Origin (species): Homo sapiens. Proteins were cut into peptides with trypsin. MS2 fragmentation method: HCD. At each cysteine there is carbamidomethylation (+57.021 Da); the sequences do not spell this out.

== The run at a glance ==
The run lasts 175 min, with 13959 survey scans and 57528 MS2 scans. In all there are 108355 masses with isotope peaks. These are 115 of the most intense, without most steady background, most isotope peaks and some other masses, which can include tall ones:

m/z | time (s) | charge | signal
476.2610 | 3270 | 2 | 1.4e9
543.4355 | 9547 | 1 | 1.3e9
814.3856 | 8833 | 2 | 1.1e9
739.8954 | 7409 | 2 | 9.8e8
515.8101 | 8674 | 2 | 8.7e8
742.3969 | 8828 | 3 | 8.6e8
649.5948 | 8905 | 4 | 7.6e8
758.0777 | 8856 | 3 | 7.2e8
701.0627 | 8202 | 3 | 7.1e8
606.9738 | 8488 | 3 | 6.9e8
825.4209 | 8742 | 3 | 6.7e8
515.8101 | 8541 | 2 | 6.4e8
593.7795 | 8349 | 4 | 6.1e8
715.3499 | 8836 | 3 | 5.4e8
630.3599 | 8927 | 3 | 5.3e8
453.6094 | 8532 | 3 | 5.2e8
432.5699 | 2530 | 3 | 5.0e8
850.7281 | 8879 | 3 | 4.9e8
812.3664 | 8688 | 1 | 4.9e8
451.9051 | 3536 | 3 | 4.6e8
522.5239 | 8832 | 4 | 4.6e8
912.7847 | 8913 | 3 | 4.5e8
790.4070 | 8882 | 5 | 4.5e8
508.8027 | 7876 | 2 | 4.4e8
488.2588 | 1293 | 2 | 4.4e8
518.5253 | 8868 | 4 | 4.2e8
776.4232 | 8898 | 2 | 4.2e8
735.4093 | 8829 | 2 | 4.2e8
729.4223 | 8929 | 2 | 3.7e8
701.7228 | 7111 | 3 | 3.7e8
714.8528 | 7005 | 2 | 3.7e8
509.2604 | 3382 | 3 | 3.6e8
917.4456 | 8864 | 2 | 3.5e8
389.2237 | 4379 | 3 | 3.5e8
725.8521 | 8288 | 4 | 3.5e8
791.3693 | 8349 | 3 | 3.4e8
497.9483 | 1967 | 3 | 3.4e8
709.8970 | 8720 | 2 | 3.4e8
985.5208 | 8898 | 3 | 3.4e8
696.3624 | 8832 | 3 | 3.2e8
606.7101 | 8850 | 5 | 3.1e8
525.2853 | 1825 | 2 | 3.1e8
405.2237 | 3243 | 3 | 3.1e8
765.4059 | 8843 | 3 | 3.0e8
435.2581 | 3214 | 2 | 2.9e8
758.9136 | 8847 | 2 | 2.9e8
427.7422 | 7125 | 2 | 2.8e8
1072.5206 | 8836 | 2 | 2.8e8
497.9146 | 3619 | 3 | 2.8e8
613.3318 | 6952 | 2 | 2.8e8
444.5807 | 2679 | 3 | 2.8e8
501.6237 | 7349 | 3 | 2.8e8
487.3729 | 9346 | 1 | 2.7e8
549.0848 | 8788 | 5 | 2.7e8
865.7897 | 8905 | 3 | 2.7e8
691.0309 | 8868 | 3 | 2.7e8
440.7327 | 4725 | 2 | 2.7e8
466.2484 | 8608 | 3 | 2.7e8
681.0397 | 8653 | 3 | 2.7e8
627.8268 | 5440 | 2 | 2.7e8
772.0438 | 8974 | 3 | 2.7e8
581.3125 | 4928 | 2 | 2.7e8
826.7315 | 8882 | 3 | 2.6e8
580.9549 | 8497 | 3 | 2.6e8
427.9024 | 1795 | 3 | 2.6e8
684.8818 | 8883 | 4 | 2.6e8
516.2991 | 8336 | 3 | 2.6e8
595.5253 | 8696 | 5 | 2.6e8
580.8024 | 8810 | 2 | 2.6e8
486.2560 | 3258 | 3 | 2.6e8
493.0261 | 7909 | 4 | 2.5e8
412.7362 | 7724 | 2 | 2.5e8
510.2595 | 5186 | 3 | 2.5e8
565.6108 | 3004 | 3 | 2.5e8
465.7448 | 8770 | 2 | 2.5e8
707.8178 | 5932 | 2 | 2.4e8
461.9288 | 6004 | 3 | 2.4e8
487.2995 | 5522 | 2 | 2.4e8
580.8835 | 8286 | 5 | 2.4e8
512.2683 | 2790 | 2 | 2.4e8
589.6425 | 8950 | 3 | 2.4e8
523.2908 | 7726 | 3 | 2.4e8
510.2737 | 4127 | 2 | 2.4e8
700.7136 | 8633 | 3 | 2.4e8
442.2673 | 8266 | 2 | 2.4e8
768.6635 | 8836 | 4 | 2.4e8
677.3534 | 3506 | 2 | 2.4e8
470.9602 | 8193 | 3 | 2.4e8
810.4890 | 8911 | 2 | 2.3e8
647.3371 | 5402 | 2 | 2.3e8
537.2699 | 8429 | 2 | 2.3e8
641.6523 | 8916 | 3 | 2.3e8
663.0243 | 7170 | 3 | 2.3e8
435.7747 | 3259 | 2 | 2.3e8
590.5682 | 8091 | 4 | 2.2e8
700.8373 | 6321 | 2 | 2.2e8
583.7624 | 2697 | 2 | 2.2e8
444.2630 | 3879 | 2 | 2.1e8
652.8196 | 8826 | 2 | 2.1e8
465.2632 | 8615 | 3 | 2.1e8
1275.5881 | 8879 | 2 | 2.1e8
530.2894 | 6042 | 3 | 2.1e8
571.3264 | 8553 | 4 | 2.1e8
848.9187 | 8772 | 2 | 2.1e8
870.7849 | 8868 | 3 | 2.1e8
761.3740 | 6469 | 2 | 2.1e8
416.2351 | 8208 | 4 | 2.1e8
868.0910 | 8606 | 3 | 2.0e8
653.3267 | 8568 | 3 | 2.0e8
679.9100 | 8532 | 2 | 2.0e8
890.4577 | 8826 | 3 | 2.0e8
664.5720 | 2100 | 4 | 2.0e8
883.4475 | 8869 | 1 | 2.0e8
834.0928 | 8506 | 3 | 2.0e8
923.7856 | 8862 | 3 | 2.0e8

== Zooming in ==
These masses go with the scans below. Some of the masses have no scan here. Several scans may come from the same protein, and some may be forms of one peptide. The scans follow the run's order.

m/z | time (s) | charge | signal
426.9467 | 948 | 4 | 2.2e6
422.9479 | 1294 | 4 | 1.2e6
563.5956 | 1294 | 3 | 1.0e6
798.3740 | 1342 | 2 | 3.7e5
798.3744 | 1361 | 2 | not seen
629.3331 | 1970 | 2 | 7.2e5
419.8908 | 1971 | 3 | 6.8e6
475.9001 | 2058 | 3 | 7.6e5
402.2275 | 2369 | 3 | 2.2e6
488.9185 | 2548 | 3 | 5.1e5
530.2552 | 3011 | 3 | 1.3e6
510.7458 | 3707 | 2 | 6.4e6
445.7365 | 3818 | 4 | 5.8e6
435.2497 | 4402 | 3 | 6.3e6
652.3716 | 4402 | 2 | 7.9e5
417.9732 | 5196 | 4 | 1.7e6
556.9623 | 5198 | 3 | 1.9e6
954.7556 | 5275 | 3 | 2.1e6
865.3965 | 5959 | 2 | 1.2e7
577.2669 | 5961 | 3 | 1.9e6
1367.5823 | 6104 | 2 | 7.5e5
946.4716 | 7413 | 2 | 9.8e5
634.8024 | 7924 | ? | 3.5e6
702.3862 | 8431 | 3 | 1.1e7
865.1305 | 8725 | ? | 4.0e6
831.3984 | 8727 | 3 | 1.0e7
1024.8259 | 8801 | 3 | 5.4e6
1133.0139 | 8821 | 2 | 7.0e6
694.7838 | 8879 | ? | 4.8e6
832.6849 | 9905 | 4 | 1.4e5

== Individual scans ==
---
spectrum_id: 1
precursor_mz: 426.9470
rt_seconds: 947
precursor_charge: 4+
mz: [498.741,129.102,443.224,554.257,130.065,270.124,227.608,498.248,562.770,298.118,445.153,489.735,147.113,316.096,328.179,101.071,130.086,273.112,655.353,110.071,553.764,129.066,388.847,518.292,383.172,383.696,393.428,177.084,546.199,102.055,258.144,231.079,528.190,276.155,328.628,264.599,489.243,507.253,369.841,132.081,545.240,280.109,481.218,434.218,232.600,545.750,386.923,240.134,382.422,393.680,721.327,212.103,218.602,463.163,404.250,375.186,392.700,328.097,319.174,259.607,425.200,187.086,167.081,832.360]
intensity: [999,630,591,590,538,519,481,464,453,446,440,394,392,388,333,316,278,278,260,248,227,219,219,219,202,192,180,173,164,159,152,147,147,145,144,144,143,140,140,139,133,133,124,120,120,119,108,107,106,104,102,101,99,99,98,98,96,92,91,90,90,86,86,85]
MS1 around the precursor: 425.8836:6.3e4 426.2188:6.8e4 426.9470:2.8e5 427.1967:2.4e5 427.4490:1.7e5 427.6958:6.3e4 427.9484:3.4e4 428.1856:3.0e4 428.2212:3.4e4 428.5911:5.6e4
Candidates:
#1 EWM(+15.99)TQQTEHNKEK, probability 99%
Fragment matches:
y8-NH3++	498.741
y1-H2O	129.102
y7++	443.224
y8-H2O++	498.248
y9-NH3++	562.770
b2-H2O	298.118
b3-H2O	445.153
y1	147.113
y5++	328.179
imm Q	101.071
y1-NH3	130.086
y5	655.353
imm H	110.071
y4	518.292
y6-H2O++	383.696
b4-H2O	546.199
a1	102.055
y2-H2O	258.144
y2	276.155
y8++	507.253
y7-H2O++	434.218
b3	463.163
y3	404.250
y6++	392.700
y5-H2O++	319.174

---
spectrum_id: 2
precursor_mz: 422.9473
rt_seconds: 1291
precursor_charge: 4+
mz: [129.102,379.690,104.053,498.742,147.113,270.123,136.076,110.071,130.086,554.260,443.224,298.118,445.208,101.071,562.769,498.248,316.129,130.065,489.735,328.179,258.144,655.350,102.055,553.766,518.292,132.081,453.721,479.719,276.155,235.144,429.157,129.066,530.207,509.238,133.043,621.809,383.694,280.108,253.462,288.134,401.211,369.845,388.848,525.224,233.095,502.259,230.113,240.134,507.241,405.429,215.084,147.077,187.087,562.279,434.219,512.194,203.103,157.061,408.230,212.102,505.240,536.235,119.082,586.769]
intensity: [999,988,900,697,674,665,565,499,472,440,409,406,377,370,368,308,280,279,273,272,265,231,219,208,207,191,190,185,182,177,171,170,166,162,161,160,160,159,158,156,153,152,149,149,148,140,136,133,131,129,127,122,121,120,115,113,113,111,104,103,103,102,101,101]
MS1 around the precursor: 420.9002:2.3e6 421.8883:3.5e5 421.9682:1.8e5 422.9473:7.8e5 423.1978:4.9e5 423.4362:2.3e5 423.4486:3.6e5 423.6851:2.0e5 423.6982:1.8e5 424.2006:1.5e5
Compared with scan 1, this peptide measures about 16.00 Da lighter. Shared peaks include that scan's y1, y2, y4, y5, y5++ and y7++.
Candidates:
#1 EWMTQQTEHNKEK, probability 99%
Fragment matches:
y1-H2O	129.102
imm M	104.053
y8-NH3++	498.742
y1	147.113
imm H	110.071
y1-NH3	130.086
y7++	443.224
b2-H2O	298.118
imm Q	101.071
y9-NH3++	562.769
y8-H2O++	498.248
b2	316.129
y5++	328.179
y2-H2O	258.144
y5	655.350
a1	102.055
y4	518.292
y2	276.155
b3-H2O	429.157
b4-H2O	530.207
y10++	621.809
y6-H2O++	383.694
a2	288.134
MT internal	233.095
TQ internal	230.113
MT-H2O internal	215.084
y9-H2O++	562.279
y7-H2O++	434.219
TQ-H2O internal	212.102

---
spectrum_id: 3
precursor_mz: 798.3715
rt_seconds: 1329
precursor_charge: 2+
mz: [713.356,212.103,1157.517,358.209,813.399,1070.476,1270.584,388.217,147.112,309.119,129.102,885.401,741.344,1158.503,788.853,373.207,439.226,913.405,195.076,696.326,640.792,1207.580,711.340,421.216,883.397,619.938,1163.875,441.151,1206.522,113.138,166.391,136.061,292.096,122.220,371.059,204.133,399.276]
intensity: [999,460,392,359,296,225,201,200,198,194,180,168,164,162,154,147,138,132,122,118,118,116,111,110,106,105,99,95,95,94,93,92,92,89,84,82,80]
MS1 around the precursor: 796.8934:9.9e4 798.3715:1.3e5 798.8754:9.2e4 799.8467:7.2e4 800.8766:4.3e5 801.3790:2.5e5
Candidates:
#1 NPNLSGQGDPGSNPNK, probability 99%
Fragment matches:
y7	713.356
b2	212.103
y12	1157.517
y3	358.209
y11	1070.476
y13	1270.584
y1	147.112
b3-NH3	309.119
y1-H2O	129.102
y9	885.401
y15++	741.344
b4	439.226
b2-NH3	195.076
y7-NH3	696.326
b7	711.340
b4-H2O	421.216
b9	883.397

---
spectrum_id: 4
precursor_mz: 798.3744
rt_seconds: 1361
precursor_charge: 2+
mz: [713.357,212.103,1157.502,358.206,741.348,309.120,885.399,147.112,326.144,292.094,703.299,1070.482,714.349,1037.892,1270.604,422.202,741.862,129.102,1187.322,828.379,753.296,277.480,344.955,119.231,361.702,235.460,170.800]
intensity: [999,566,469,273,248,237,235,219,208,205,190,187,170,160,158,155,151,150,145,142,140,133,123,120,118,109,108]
The same precursor as scan 3. Shared peaks include that scan's y1, y3, y7, y9, y11, y12, y13 and y15++.
Candidates:
#1 NPNLSGQGDPGSNPNK, probability 99%
Fragment matches:
y7	713.357
b2	212.103
y12	1157.502
y3	358.206
y15++	741.348
b3-NH3	309.120
y9	885.399
y1	147.112
b3	326.144
y11	1070.482
y13	1270.604
b4-NH3	422.202
y1-H2O	129.102
y8	828.379

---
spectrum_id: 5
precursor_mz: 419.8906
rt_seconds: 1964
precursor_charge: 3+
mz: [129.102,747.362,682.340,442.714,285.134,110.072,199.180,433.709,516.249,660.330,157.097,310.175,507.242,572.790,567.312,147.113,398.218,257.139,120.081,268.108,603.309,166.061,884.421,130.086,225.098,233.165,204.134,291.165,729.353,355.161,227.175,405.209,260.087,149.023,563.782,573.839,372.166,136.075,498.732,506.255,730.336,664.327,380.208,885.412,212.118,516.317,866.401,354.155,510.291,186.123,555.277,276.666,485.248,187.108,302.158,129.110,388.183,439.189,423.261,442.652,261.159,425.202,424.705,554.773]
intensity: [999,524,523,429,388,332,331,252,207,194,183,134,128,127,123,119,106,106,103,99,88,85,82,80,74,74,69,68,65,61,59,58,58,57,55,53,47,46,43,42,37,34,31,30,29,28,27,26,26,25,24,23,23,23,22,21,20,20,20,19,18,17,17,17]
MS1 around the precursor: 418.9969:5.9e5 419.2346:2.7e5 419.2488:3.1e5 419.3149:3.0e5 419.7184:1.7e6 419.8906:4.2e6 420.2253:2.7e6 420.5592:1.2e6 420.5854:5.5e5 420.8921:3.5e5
Candidates:
#1 IIFHSGPTNSGK, probability 99%
Fragment matches:
y1-H2O	129.102
y8	747.362
y9++	442.714
FH internal	285.134
imm H	110.072
a2	199.180
y9-H2O++	433.709
y10++	516.249
y7	660.330
y10-H2O++	507.242
y11++	572.790
y1	147.113
IFH internal	398.218
FH-CO internal	257.139
imm F	120.081
y6	603.309
y9	884.421
y1-NH3	130.086
HS internal	225.098
IF-CO internal	233.165
y2	204.134
y3	291.165
y8-H2O	729.353
b2	227.175
y4	405.209
y11-H2O++	563.782
FHS internal	372.166
y5	506.255
y8-NH3	730.336
FHS-H2O internal	354.155
y2-H2O	186.123
IFHS internal	485.248
y2-NH3	187.108
y6++	302.158
y4-NH3	388.183
IF internal	261.159

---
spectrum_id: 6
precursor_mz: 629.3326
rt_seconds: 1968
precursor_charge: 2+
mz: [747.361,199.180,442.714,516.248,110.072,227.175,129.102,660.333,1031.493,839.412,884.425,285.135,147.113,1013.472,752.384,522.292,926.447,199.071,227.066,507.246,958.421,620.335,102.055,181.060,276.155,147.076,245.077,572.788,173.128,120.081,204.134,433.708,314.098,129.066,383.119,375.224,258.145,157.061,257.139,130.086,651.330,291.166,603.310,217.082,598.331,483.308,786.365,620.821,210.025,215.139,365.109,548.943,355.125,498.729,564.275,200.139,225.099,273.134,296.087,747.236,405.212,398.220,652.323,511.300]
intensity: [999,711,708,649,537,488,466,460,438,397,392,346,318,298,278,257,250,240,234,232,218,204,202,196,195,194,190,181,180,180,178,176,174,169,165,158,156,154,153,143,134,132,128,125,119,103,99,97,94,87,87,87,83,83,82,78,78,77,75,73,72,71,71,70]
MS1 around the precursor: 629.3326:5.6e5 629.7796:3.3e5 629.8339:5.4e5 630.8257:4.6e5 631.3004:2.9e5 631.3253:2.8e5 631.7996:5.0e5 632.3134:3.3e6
Same neutral mass as scan 5, in a different charge state and at about the same time. The peaks in common include that scan's y4, y6, y7, y8, y9, y9++, y10++ and y11++.
Candidates:
#1 IIFHSGPTNSGK, probability 99%
Fragment matches:
y8	747.361
a2	199.180
y9++	442.714
y10++	516.248
imm H	110.072
b2	227.175
y1-H2O	129.102
y7	660.333
y10	1031.493
y9	884.425
FH internal	285.135
y1	147.113
y10-H2O	1013.472
y10-H2O++	507.246
y11++	572.788
imm F	120.081
y2	204.134
y9-H2O++	433.708
FH-CO internal	257.139
y1-NH3	130.086
y3	291.166
y6	603.310
b5	598.331
a4	483.308
precursor-NH3++	620.821
y11-NH3++	564.275
HS internal	225.099
y4	405.212
IFH internal	398.220
b4	511.300

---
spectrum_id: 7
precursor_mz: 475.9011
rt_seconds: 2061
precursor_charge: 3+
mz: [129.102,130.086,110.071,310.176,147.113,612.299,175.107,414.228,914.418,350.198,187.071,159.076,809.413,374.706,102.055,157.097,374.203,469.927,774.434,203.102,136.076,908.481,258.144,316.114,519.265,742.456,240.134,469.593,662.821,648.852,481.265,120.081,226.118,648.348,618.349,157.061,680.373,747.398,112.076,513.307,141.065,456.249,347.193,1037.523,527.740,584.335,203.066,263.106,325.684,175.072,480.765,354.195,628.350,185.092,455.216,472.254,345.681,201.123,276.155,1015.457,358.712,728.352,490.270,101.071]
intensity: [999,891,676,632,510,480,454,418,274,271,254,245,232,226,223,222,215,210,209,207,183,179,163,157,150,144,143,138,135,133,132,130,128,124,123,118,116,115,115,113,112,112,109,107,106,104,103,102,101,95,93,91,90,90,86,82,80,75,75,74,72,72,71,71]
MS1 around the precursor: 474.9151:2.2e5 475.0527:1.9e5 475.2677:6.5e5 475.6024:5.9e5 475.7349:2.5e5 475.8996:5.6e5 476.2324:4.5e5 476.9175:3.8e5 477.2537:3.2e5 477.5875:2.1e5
Candidates:
#1 TTGEEVEVRDYK, probability 99%
Fragment matches:
y1-H2O	129.102
y1-NH3	130.086
y2	310.176
y1	147.113
y10++	612.299
a2	175.107
y6	809.413
imm E	102.055
b2	203.102
imm Y	136.076
y7	908.481
GEE internal	316.114
y8++	519.265
y11++	662.821
y5	680.373
y8	1037.523
b2-H2O	185.092

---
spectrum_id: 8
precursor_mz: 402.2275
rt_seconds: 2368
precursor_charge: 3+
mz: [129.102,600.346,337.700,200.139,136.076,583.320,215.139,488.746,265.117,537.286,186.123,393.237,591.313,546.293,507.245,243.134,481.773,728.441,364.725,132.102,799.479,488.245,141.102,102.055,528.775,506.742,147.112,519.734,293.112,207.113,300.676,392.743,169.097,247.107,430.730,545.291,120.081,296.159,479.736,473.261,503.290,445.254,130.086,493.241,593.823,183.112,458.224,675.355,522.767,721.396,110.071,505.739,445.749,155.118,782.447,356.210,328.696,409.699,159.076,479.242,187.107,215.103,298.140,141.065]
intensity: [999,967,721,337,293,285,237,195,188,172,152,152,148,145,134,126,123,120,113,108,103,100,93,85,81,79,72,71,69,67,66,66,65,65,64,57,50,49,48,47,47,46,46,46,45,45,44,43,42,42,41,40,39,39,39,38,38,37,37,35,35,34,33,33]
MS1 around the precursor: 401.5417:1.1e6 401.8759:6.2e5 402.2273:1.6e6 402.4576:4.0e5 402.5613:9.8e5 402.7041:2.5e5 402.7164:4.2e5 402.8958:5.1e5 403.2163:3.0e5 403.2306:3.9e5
Candidates:
#1 IEYAKPTRLN, probability 99%
Fragment matches:
y5	600.346
imm Y	136.076
y5-NH3	583.320
a2	215.139
y9-H2O++	537.286
y9++	546.293
b2	243.134
y8++	481.773
y6	728.441
y6++	364.725
y7	799.479
imm E	102.055
y5++	300.676
y8-NH3++	473.261
y4	503.290
y7-NH3	782.447
y6-NH3++	356.210

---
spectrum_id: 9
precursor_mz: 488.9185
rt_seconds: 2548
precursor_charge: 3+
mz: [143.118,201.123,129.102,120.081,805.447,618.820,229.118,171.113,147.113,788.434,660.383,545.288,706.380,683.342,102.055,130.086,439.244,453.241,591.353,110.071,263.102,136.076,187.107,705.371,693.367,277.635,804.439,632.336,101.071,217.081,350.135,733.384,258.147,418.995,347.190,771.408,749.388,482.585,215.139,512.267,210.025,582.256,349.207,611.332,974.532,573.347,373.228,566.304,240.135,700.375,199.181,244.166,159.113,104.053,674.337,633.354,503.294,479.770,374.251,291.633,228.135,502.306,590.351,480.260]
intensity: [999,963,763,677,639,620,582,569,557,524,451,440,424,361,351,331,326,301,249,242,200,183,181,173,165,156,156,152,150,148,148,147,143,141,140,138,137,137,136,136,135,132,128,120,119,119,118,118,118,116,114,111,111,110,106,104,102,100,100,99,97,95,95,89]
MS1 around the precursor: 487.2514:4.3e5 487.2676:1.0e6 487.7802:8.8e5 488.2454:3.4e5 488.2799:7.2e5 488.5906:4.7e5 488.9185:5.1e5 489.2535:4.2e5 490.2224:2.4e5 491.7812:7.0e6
Candidates:
#1 VEFDSVQSAQRAK, probability 99%
Fragment matches:
a2	201.123
y1-H2O	129.102
imm F	120.081
y11++	618.820
b2	229.118
y1	147.113
y7	788.434
y6	660.383
y10++	545.288
y12++	683.342
imm E	102.055
y1-NH3	130.086
imm Q	101.071
FDS internal	350.135
y7-NH3	771.408
y9	974.532
y5	573.347
y12-H2O++	674.337
y3	374.251
y4	502.306

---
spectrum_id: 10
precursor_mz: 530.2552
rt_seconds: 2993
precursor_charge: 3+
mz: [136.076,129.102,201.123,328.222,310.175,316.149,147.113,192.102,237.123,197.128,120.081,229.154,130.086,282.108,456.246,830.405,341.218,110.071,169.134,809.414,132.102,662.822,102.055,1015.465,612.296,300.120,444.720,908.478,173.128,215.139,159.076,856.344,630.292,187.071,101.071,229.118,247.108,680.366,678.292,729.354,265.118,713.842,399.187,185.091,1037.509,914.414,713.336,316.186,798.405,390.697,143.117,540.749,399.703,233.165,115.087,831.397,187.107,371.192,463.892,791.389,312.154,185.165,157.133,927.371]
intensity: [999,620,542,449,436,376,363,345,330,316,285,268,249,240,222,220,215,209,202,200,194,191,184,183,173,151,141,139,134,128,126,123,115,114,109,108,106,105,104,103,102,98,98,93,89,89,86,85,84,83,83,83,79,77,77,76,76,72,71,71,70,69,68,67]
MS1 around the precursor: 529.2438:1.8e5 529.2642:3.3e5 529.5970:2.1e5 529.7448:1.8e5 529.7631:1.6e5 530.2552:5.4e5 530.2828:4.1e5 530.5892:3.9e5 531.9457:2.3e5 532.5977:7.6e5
Compared with scan 7, this peptide measures about 163.06 Da heavier. Recurring here: scan 7's y1, y2, y5, y6, y7, y8, y10++ and y11++.
Candidates:
#1 YTTGEEVEVRDYK, probability 99%
Fragment matches:
imm Y	136.076
y1-H2O	129.102
y2	310.175
y1	147.113
a2	237.123
y1-NH3	130.086
y6	809.414
y11++	662.822
imm E	102.055
y10++	612.296
y7	908.478
b2-H2O	247.108
y5	680.366
b2	265.118
y12++ M+1	713.842
y8	1037.509
y12++	713.336

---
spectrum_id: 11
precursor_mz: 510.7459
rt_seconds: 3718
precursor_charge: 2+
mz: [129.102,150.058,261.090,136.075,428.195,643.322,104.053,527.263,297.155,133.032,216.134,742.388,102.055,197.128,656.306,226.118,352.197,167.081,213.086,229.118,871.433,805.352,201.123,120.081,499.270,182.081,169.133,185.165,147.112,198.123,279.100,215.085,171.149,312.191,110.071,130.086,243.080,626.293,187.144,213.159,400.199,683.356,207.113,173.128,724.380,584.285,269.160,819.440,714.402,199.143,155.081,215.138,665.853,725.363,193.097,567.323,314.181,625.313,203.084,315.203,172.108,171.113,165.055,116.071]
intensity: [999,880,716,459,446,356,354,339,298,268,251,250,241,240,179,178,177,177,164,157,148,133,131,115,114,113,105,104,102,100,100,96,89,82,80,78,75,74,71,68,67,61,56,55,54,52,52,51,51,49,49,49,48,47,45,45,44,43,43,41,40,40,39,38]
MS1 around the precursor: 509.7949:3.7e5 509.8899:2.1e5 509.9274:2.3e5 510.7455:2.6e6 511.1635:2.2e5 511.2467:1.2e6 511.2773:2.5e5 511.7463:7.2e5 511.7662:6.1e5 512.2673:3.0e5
Candidates:
#1 SKPGAAMVEM, probability 70%
#2 other, probability 30%
Fragment matches:
y1	150.058
y2-H2O	261.090
PGAAM internal	428.195
b7	643.322
imm M	104.053
PGAAMV internal	527.263
PGAA internal	297.155
b2	216.134
b8	742.388
imm E	102.055
PGA internal	226.118
b4-H2O	352.197
b9	871.433
y8	805.352
b2-H2O	198.123
y2	279.100
b7-NH3	626.293
b8-H2O	724.380
b8-NH3	725.363
b7-H2O	625.313

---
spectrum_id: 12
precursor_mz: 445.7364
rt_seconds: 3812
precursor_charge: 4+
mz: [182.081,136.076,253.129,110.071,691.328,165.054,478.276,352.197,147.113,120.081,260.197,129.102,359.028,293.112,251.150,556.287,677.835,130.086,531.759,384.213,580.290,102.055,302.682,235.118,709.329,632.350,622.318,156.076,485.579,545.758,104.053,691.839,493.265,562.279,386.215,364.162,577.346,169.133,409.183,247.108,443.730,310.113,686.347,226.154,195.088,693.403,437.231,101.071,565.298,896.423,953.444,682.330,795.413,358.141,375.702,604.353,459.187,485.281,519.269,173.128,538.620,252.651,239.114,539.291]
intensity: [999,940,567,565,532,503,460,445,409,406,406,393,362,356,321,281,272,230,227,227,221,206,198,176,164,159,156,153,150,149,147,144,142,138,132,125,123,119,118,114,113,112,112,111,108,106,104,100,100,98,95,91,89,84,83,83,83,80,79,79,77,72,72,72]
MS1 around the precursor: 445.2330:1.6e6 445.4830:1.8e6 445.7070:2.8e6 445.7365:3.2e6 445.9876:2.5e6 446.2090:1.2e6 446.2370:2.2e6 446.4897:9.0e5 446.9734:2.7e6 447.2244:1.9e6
Candidates:
#1 ITRNFYVDGHVPKPH, probability 99%
Fragment matches:
imm Y	136.076
y2	253.129
imm H	110.071
y4	478.276
imm F	120.081
y14+++	556.287
y2-H2O	235.118
b5	632.350
y1	156.076
b12-NH3++	691.839
y9++	493.265
y7++	386.215
y5	577.346
VDGH internal	409.183
y8++	443.730
DGH internal	310.113
b6	795.413
a5	604.353
b4	485.281
TRNF internal	519.269

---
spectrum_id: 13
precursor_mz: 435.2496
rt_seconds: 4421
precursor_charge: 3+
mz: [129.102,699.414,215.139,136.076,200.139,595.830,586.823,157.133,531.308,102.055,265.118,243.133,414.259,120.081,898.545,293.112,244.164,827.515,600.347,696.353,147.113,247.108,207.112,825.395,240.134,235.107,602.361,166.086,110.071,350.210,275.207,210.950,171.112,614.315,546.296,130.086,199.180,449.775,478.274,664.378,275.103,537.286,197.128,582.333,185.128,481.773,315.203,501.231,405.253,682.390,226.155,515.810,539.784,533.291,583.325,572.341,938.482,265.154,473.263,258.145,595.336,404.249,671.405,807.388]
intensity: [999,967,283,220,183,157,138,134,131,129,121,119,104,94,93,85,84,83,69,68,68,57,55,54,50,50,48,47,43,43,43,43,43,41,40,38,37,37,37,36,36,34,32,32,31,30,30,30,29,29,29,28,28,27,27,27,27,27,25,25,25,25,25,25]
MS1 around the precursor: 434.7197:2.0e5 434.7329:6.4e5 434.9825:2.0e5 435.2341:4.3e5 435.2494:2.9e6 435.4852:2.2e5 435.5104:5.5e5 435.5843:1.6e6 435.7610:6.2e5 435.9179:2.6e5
Relative to scan 8, the neutral mass is about 99.07 Da heavier. The peaks in common include scan 8's b2. Shifted by that mass, divided by the ion's charge: scan 8's y4 to 602.361 (y5 here), y5 to 699.414 (y6 here), y5++ to 350.210 (y6++ here), y6 to 827.515 (y7 here), y6++ to 414.259 (y7++ here).
Candidates:
#1 IEYAKPTRLNV, probability 99%
Fragment matches:
y6	699.414
a2	215.139
imm Y	136.076
AK internal	200.139
y10++	595.830
y10-H2O++	586.823
y9++	531.308
imm E	102.055
EY-CO internal	265.118
b2	243.133
y7++	414.259
y8	898.545
EY internal	293.112
y7	827.515
YA-CO internal	207.112
YA internal	235.107
y5	602.361
y6++	350.210
y8++	449.775
EY-H2O internal	275.103
PTRLN internal	582.333
y7-H2O++	405.253
y6-NH3	682.390
KP internal	226.155

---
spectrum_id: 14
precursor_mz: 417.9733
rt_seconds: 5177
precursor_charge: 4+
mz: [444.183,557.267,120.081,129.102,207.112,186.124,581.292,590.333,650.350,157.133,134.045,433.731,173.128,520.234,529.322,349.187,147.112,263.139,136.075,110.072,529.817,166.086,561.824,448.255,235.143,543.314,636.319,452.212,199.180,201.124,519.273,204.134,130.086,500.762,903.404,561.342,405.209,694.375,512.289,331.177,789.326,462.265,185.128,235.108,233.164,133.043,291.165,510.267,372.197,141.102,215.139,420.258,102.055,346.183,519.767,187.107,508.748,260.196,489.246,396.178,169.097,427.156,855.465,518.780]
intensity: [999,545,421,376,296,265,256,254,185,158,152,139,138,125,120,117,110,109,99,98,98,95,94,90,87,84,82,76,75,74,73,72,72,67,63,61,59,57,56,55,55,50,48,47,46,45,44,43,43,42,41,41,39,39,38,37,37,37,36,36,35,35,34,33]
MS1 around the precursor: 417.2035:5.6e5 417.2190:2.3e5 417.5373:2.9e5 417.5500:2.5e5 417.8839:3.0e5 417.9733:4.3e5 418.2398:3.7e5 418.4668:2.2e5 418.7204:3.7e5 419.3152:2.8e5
Candidates:
#1 KEVHVLCLGLDNSGK, probability 90%
Fragment matches:
y1-H2O	129.102
y2-H2O	186.124
b7++	433.731
y5	520.234
y1	147.112
imm H	110.072
y2	204.134
y1-NH3	130.086
y4	405.209
imm C(cam)	133.043
y3	291.165
b9-NH3++	510.267
imm E	102.055
y2-NH3	187.107
b13+++	489.246
b9++	518.780

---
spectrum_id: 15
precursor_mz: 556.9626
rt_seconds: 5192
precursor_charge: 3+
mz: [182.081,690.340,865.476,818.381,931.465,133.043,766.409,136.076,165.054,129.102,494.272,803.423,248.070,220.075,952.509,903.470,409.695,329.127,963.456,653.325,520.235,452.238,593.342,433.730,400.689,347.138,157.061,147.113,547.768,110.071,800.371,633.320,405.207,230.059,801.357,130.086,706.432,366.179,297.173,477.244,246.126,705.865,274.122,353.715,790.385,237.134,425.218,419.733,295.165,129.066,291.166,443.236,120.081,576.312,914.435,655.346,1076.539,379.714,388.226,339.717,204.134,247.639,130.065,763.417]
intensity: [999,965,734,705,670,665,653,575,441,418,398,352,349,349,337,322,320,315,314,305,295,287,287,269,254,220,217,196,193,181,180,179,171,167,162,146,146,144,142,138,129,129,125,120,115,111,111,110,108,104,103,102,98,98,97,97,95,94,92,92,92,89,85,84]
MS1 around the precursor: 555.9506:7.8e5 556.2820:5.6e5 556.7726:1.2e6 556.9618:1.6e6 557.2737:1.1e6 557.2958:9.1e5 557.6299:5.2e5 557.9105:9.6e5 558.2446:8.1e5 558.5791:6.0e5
The same neutral mass as scan 14, in a different charge state and at about the same time. The peaks in common include that scan's b7++, y1, y2, y3, y4 and y5.
Candidates:
#1 KEVHVLCLGLDNSGK, probability 99%
Fragment matches:
y7	690.340
imm C(cam)	133.043
y1-H2O	129.102
b4	494.272
y8	803.423
y9	963.456
y5	520.235
b5	593.342
b7++	433.730
y1	147.113
imm H	110.071
y6	633.320
y4	405.207
y1-NH3	130.086
EVH internal	366.179
b5++	297.173
b4-NH3	477.244
b6++	353.715
b7-NH3++	425.218
y3	291.166
b5-NH3	576.312
y10	1076.539
y2	204.134
b4++	247.639

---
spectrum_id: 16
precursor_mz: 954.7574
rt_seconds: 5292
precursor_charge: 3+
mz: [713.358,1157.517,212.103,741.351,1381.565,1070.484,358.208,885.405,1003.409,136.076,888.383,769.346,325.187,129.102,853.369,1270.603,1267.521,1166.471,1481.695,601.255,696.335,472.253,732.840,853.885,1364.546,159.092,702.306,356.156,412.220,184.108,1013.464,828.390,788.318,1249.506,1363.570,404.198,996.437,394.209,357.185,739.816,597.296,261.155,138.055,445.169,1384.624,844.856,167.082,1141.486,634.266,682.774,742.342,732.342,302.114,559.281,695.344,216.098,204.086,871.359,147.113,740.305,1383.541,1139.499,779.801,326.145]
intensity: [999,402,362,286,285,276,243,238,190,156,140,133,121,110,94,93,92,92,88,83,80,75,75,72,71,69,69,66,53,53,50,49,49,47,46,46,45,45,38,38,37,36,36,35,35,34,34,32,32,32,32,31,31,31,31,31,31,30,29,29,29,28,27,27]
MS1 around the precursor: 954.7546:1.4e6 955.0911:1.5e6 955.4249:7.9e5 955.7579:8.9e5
Compared with scan 4, this peptide measures about 1266.52 Da heavier. Shared peaks include scan 4's y3, y7, y8, y9, y11, y12, y13 and y15++.
Candidates:
#1 KNDQDTWDYTNPNLSGQGDPGSNPNK, probability 99%
Fragment matches:
y7	713.358
y12	1157.517
NP internal	212.103
y15++	741.351
b11	1381.565
y11	1070.484
y3	358.208
y9	885.405
b8	1003.409
imm Y	136.076
b7	888.383
PNL internal	325.187
y1-H2O	129.102
b14++	853.369
y13	1270.603
b10	1267.521
b9	1166.471
y15	1481.695
b5	601.255
y7-NH3	696.335
y4	472.253
y15-NH3++	732.840
b11-NH3	1364.546
imm W	159.092
b6	702.306
PGSN internal	356.156
PNLS internal	412.220
NP-CO internal	184.108
y10	1013.464
y8	828.390
b13-NH3++	788.318
b10-H2O	1249.506
y10-NH3	996.437
y7++	357.185
b12++	739.816
PNLSGQ internal	597.296
y2	261.155
b14-NH3++	844.856
b10++	634.266
b11-NH3++	682.774
y15-H2O++	732.342
WD internal	302.114
y5	559.281
y7-H2O	695.344
TN internal	216.098
b7-NH3	871.359
y1	147.113
y12-H2O	1139.499
NPN internal	326.145

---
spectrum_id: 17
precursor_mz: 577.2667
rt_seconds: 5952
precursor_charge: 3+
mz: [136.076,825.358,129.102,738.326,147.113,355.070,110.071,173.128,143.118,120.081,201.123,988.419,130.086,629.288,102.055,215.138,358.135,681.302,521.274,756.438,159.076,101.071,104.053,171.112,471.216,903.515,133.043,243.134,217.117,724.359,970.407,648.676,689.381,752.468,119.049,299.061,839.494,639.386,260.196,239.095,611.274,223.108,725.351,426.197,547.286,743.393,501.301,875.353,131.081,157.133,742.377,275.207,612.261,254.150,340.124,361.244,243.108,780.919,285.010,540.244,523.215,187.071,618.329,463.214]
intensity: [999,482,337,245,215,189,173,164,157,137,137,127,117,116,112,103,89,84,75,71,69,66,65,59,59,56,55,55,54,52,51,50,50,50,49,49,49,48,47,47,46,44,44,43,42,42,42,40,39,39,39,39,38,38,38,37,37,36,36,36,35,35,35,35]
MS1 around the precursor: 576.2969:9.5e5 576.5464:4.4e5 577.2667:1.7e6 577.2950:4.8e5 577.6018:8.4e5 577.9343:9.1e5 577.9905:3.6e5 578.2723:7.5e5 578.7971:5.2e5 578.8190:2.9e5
Candidates:
#1 ASLNGADIYSGCCTLK, probability 99%
Fragment matches:
imm Y	136.076
y7	825.358
y1-H2O	129.102
y6	738.326
y1	147.113
SL-CO internal	173.128
SL internal	201.123
y8	988.419
y1-NH3	130.086
b7	629.288
TL internal	215.138
NGAD internal	358.135
y5	681.302
y4	521.274
b2	159.076
imm C(cam)	133.043
b8-H2O	724.359
y8-H2O	970.407
y2	260.196
b7-H2O	611.274
b8-NH3	725.351
b5-NH3	426.197
a2	131.081
b8	742.377
b7-NH3	612.261
b3-H2O	254.150
y3	361.244
NGA internal	243.108
AD internal	187.071

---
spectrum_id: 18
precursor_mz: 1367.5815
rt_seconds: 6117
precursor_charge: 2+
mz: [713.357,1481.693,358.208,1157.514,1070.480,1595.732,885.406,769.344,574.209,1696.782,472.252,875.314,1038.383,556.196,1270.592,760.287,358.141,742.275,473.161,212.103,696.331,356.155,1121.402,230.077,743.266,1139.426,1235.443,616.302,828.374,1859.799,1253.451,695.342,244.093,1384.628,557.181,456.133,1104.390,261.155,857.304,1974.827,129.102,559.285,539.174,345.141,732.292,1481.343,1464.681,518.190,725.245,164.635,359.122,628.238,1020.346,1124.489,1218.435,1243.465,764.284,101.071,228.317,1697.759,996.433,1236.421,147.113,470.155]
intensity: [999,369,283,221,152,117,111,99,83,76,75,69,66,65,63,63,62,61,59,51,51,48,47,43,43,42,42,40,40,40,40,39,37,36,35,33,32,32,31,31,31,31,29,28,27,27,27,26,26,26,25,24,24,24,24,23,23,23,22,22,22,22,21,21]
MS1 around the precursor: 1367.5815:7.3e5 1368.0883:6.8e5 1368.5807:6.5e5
Compared with scan 16, this peptide measures about 128.10 Da lighter. The peaks in common include scan 16's y5, y7, y8, y9, y11, y12, y13 and y15. Shifted by that mass: that scan's b5 to 473.161 (b4 here), b6 to 574.209 (b5 here), b7 to 760.287 (b6 here), b8 to 875.314 (b7 here), b9 to 1038.383 (b8 here).
Candidates:
#1 NDQDTWDYTNPNLSGQGDPGSNPNK, probability 99%
Fragment matches:
y7	713.357
y15	1481.693
y3	358.208
y12	1157.514
y11	1070.480
y16	1595.732
y9	885.406
b5	574.209
y17	1696.782
y4	472.252
b7	875.314
b8	1038.383
b5-H2O	556.196
y13	1270.592
b6	760.287
b3	358.141
b6-H2O	742.275
b4	473.161
NP internal	212.103
y7-NH3	696.331
PGSN internal	356.155
b9-H2O	1121.402
b2	230.077
b6-NH3	743.266
b9	1139.426
b10-H2O	1235.443
y6	616.302
y8	828.374
b10	1253.451
y7-H2O	695.342
DQ internal	244.093
y14	1384.628
b5-NH3	557.181
b4-NH3	456.133
y2	261.155
b7-H2O	857.304
y1-H2O	129.102
y5	559.285
QDT internal	345.141
a6	732.292
y15-NH3	1464.681
DTWD internal	518.190
DQD internal	359.122
imm Q	101.071
y10-NH3	996.433
b10-NH3	1236.421
y1	147.113

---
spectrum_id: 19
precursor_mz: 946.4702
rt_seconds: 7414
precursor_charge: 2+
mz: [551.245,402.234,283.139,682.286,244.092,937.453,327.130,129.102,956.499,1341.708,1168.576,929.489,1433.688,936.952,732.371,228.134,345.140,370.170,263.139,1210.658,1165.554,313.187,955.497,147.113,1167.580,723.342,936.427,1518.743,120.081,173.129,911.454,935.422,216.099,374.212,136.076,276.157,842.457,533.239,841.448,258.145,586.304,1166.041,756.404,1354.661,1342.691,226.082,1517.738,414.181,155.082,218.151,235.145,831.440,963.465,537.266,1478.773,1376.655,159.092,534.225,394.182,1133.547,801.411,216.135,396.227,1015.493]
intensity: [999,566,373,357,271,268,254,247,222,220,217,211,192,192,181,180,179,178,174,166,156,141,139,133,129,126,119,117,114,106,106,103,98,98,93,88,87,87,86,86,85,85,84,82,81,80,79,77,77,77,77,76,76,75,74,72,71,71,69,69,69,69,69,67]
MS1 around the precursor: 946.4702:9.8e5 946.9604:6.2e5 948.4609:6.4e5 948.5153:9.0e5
Candidates:
#1 LNVCVSKQPAIMPGQSY, probability 70%
#2 other, probability 30%
Fragment matches:
y5	551.245
PGQ internal	283.139
y6	682.286
precursor-H2O++	937.453
b12	1341.708
b8	929.489
b2	228.134
PGQS internal	370.170
b11	1210.658
imm Y	136.076
y5-H2O	533.239
b5	586.304
MPGQ internal	414.181
y9	963.465
b14-NH3	1478.773
y5-NH3	534.225

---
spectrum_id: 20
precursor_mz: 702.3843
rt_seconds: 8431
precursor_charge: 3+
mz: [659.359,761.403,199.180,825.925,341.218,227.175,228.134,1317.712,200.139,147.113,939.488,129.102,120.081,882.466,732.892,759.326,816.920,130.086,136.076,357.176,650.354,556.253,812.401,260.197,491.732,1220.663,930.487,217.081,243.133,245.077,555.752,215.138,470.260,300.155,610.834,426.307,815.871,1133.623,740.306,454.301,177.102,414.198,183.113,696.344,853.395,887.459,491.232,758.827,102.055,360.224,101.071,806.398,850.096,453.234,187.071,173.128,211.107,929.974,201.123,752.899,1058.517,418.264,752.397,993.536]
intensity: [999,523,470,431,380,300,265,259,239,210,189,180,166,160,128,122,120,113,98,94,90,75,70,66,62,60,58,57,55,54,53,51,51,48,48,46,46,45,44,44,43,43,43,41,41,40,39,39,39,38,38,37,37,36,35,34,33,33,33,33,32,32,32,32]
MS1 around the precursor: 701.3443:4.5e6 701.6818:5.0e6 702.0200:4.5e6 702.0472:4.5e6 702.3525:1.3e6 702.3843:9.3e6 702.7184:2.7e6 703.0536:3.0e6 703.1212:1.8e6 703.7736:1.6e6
Candidates:
#1 LLNLEGFPSGSQSRLSGTLK selected as M+1, probability 99%
Fragment matches:
y13++	659.359
y15++	761.403
a2	199.180
y16++	825.925
b3	341.218
b2	227.175
LN internal	228.134
y13	1317.712
LN-CO internal	200.139
y1	147.113
y18++	939.488
y1-H2O	129.102
imm F	120.081
y17++	882.466
y14++	732.892
y16-H2O++	816.920
y1-NH3	130.086
NLE internal	357.176
y13-H2O++	650.354
y2	260.197
y12	1220.663
y18-H2O++	930.487
LE internal	243.133
TL internal	215.138
LNLE internal	470.260
LEG internal	300.155
y12++	610.834
a4	426.307
y11	1133.623
b4	454.301
NLEG internal	414.198
imm E	102.055
imm Q	101.071
EG internal	187.071
y4-NH3++	201.123
y15-H2O++ M+1	752.899
y4	418.264
y15-H2O++	752.397

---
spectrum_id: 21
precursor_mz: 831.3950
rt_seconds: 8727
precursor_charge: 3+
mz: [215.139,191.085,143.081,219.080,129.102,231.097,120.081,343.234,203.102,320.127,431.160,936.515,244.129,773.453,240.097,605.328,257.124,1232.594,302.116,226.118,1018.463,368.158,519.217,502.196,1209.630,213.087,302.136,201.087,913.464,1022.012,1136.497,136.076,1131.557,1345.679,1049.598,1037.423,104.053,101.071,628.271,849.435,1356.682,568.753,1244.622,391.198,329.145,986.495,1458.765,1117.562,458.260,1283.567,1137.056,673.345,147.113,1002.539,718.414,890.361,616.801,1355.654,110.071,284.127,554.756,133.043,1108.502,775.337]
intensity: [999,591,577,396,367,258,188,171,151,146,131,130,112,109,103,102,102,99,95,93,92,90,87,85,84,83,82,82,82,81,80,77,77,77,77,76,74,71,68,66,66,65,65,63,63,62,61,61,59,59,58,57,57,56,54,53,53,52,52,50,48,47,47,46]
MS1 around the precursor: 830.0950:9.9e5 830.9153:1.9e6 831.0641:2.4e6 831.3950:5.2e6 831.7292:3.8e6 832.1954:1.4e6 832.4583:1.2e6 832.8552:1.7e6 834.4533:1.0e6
Candidates:
#1 MNCDRVFNVFCLYGNVEKVK, probability 90%
Fragment matches:
y1-H2O	129.102
imm F	120.081
y8	936.515
y7	773.453
b8++	519.217
y10	1209.630
b9	1136.497
imm Y	136.076
y9	1049.598
b8	1037.423
imm M	104.053
b9++	568.753
b10	1283.567
y1	147.113
imm C(cam)	133.043
a9	1108.502

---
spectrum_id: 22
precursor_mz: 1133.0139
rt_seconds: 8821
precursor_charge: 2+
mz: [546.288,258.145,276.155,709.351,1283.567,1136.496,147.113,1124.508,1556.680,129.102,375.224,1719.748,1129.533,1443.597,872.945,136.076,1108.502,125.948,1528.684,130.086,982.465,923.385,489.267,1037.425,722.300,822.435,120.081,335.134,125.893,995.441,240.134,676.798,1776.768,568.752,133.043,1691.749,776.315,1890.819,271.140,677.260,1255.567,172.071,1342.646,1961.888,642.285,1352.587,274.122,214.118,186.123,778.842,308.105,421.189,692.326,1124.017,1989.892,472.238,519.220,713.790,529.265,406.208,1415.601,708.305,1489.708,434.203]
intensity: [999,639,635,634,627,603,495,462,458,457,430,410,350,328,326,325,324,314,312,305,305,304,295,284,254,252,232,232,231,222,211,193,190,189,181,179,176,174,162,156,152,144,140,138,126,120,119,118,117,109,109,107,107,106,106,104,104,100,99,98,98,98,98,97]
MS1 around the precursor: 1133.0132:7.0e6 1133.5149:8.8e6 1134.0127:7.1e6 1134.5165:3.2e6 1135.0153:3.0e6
Relative to scan 21, this peptide measures about 227.15 Da lighter. The peaks in common include scan 21's b8, b9, b9++, b10 and y1. Moved by the same mass: scan 21's y8 to 709.351 (y6 here), y9 to 822.435 (y7 here), y10 to 982.465 (y8 here).
Candidates:
#1 MNCDRVFNVFCLYGNVEK, probability 99%
Fragment matches:
y5	546.288
y2-H2O	258.145
y2	276.155
y6	709.351
b10	1283.567
b9	1136.496
y1	147.113
precursor-NH3++	1124.508
b12	1556.680
y1-H2O	129.102
y3	375.224
b13	1719.748
y9	1129.533
b11	1443.597
y14++	872.945
imm Y	136.076
a9	1108.502
a12	1528.684
y1-NH3	130.086
y8	982.465
b7	923.385
y4	489.267
b8	1037.425
b11++	722.300
y7	822.435
imm F	120.081
YGN internal	335.134
b16++	995.441
b14	1776.768
b9++	568.752
imm C(cam)	133.043
a13	1691.749
b6	776.315
b15	1890.819
GNV internal	271.140
a10	1255.567
GN internal	172.071
y11	1342.646
a16	1961.888
b10++	642.285
CL internal	274.122
NV internal	214.118
NV-CO internal	186.123
b12++	778.842
FC internal	308.105
FCL internal	421.189
y6-NH3	692.326
precursor-H2O++	1124.017
b16	1989.892
y4-NH3	472.238
b11-NH3++	713.790
y5-NH3	529.265
a11	1415.601
y12	1489.708
YGNV internal	434.203

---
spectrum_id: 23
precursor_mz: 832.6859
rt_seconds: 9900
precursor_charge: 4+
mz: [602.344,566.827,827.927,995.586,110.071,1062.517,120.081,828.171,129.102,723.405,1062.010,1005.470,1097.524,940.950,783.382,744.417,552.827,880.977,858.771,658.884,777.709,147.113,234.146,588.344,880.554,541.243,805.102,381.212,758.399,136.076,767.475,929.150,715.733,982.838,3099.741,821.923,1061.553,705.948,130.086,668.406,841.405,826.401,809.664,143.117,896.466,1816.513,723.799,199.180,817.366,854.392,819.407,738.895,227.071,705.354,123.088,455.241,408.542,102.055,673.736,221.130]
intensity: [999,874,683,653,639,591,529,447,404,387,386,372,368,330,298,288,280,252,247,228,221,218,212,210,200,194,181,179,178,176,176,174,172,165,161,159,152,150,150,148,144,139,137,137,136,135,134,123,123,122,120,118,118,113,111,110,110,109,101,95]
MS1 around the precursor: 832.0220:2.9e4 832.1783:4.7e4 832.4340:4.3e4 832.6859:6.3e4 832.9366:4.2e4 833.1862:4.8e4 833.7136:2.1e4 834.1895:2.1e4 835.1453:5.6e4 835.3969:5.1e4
Candidates:
#1 RLTPISVLDHALESLDNLRPGDCIVCFSK selected as M+2, probability 99%
Fragment matches:
b11++	602.344
b10++	566.827
precursor-NH3++++	827.927
b9	995.586
imm H	110.071
y18++ M+1	1062.517
imm F	120.081
precursor-NH3++++ M+1	828.171
y1-H2O	129.102
b13++	723.405
y18++	1062.010
y17++	1005.470
y19++	1097.524
y16++	940.950
y13++	783.382
b16++	880.977
b12++	658.884
y20+++	777.709
y1	147.113
y2	234.146
b8	880.554
y4	541.243
b22+++	805.102
y3	381.212
b14-NH3++	758.399
b7	767.475
b25+++	929.150
y1-NH3	130.086
b6	668.406
imm E	102.055

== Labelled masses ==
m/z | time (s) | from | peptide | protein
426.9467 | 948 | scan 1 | EWM(+15.99)TQQTEHNKEK | SUPV3L1
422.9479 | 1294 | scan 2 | EWMTQQTEHNKEK | SUPV3L1
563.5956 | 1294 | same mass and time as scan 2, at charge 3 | EWMTQQTEHNKEK | SUPV3L1
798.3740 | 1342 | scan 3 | NPNLSGQGDPGSNPNK | HNRNPL
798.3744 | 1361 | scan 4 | NPNLSGQGDPGSNPNK | HNRNPL
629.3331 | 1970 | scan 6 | IIFHSGPTNSGK | SUPV3L1
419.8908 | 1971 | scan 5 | IIFHSGPTNSGK | SUPV3L1
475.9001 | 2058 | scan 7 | TTGEEVEVRDYK | SUPV3L1
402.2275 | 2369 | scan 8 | IEYAKPTRLN | HNRNPL
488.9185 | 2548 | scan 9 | VEFDSVQSAQRAK | HNRNPL
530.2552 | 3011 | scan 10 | YTTGEEVEVRDYK | SUPV3L1
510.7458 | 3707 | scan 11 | SKPGAAMVEM (uncertain) | HNRNPL, if the peptide is right
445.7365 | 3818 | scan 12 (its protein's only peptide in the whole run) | ITRNFYVDGHVPKPH | FDX2 (rests on one peptide)
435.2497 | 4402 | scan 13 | IEYAKPTRLNV | HNRNPL
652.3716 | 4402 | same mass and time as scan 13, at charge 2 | IEYAKPTRLNV | HNRNPL
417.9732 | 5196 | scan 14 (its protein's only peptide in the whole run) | KEVHVLCLGLDNSGK | ARL6 (rests on one peptide)
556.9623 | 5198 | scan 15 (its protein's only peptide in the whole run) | KEVHVLCLGLDNSGK | ARL6 (rests on one peptide)
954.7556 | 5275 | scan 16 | KNDQDTWDYTNPNLSGQGDPGSNPNK | HNRNPL
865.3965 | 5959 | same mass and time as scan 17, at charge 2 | ASLNGADIYSGCCTLK | HNRNPL
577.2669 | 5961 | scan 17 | ASLNGADIYSGCCTLK | HNRNPL
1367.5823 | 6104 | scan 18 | NDQDTWDYTNPNLSGQGDPGSNPNK | HNRNPL
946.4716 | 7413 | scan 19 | LNVCVSKQPAIMPGQSY (uncertain) | HNRNPL, if the peptide is right
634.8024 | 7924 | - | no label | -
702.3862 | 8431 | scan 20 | LLNLEGFPSGSQSRLSGTLK selected as M+1 | SUPV3L1
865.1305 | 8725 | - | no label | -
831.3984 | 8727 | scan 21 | MNCDRVFNVFCLYGNVEKVK | HNRNPL
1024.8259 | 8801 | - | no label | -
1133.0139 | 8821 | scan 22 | MNCDRVFNVFCLYGNVEK | HNRNPL
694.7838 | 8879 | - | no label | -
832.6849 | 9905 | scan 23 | RLTPISVLDHALESLDNLRPGDCIVCFSK selected as M+2 | SUPV3L1

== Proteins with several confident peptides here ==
- Scans 1, 2, 5, 6, 7, 10, 20 and 23: 6 peptides of ATP-dependent RNA helicase SUPV3L1, mitochondrial (SUPV3L1, Q8IYB8). These scans cover residues 202-213, 334-375, 685-704 and 754-766 of its 786 residues.
- Scans 3, 4, 8, 9, 13, 16, 17, 18, 21 and 22: 9 peptides of Heterogeneous nuclear ribonucleoprotein L (HNRNPL, P14866). These scans cover residues 236-275, 277-302 and 394-413 of its 589 residues. Scans 11 and 19 may belong here too.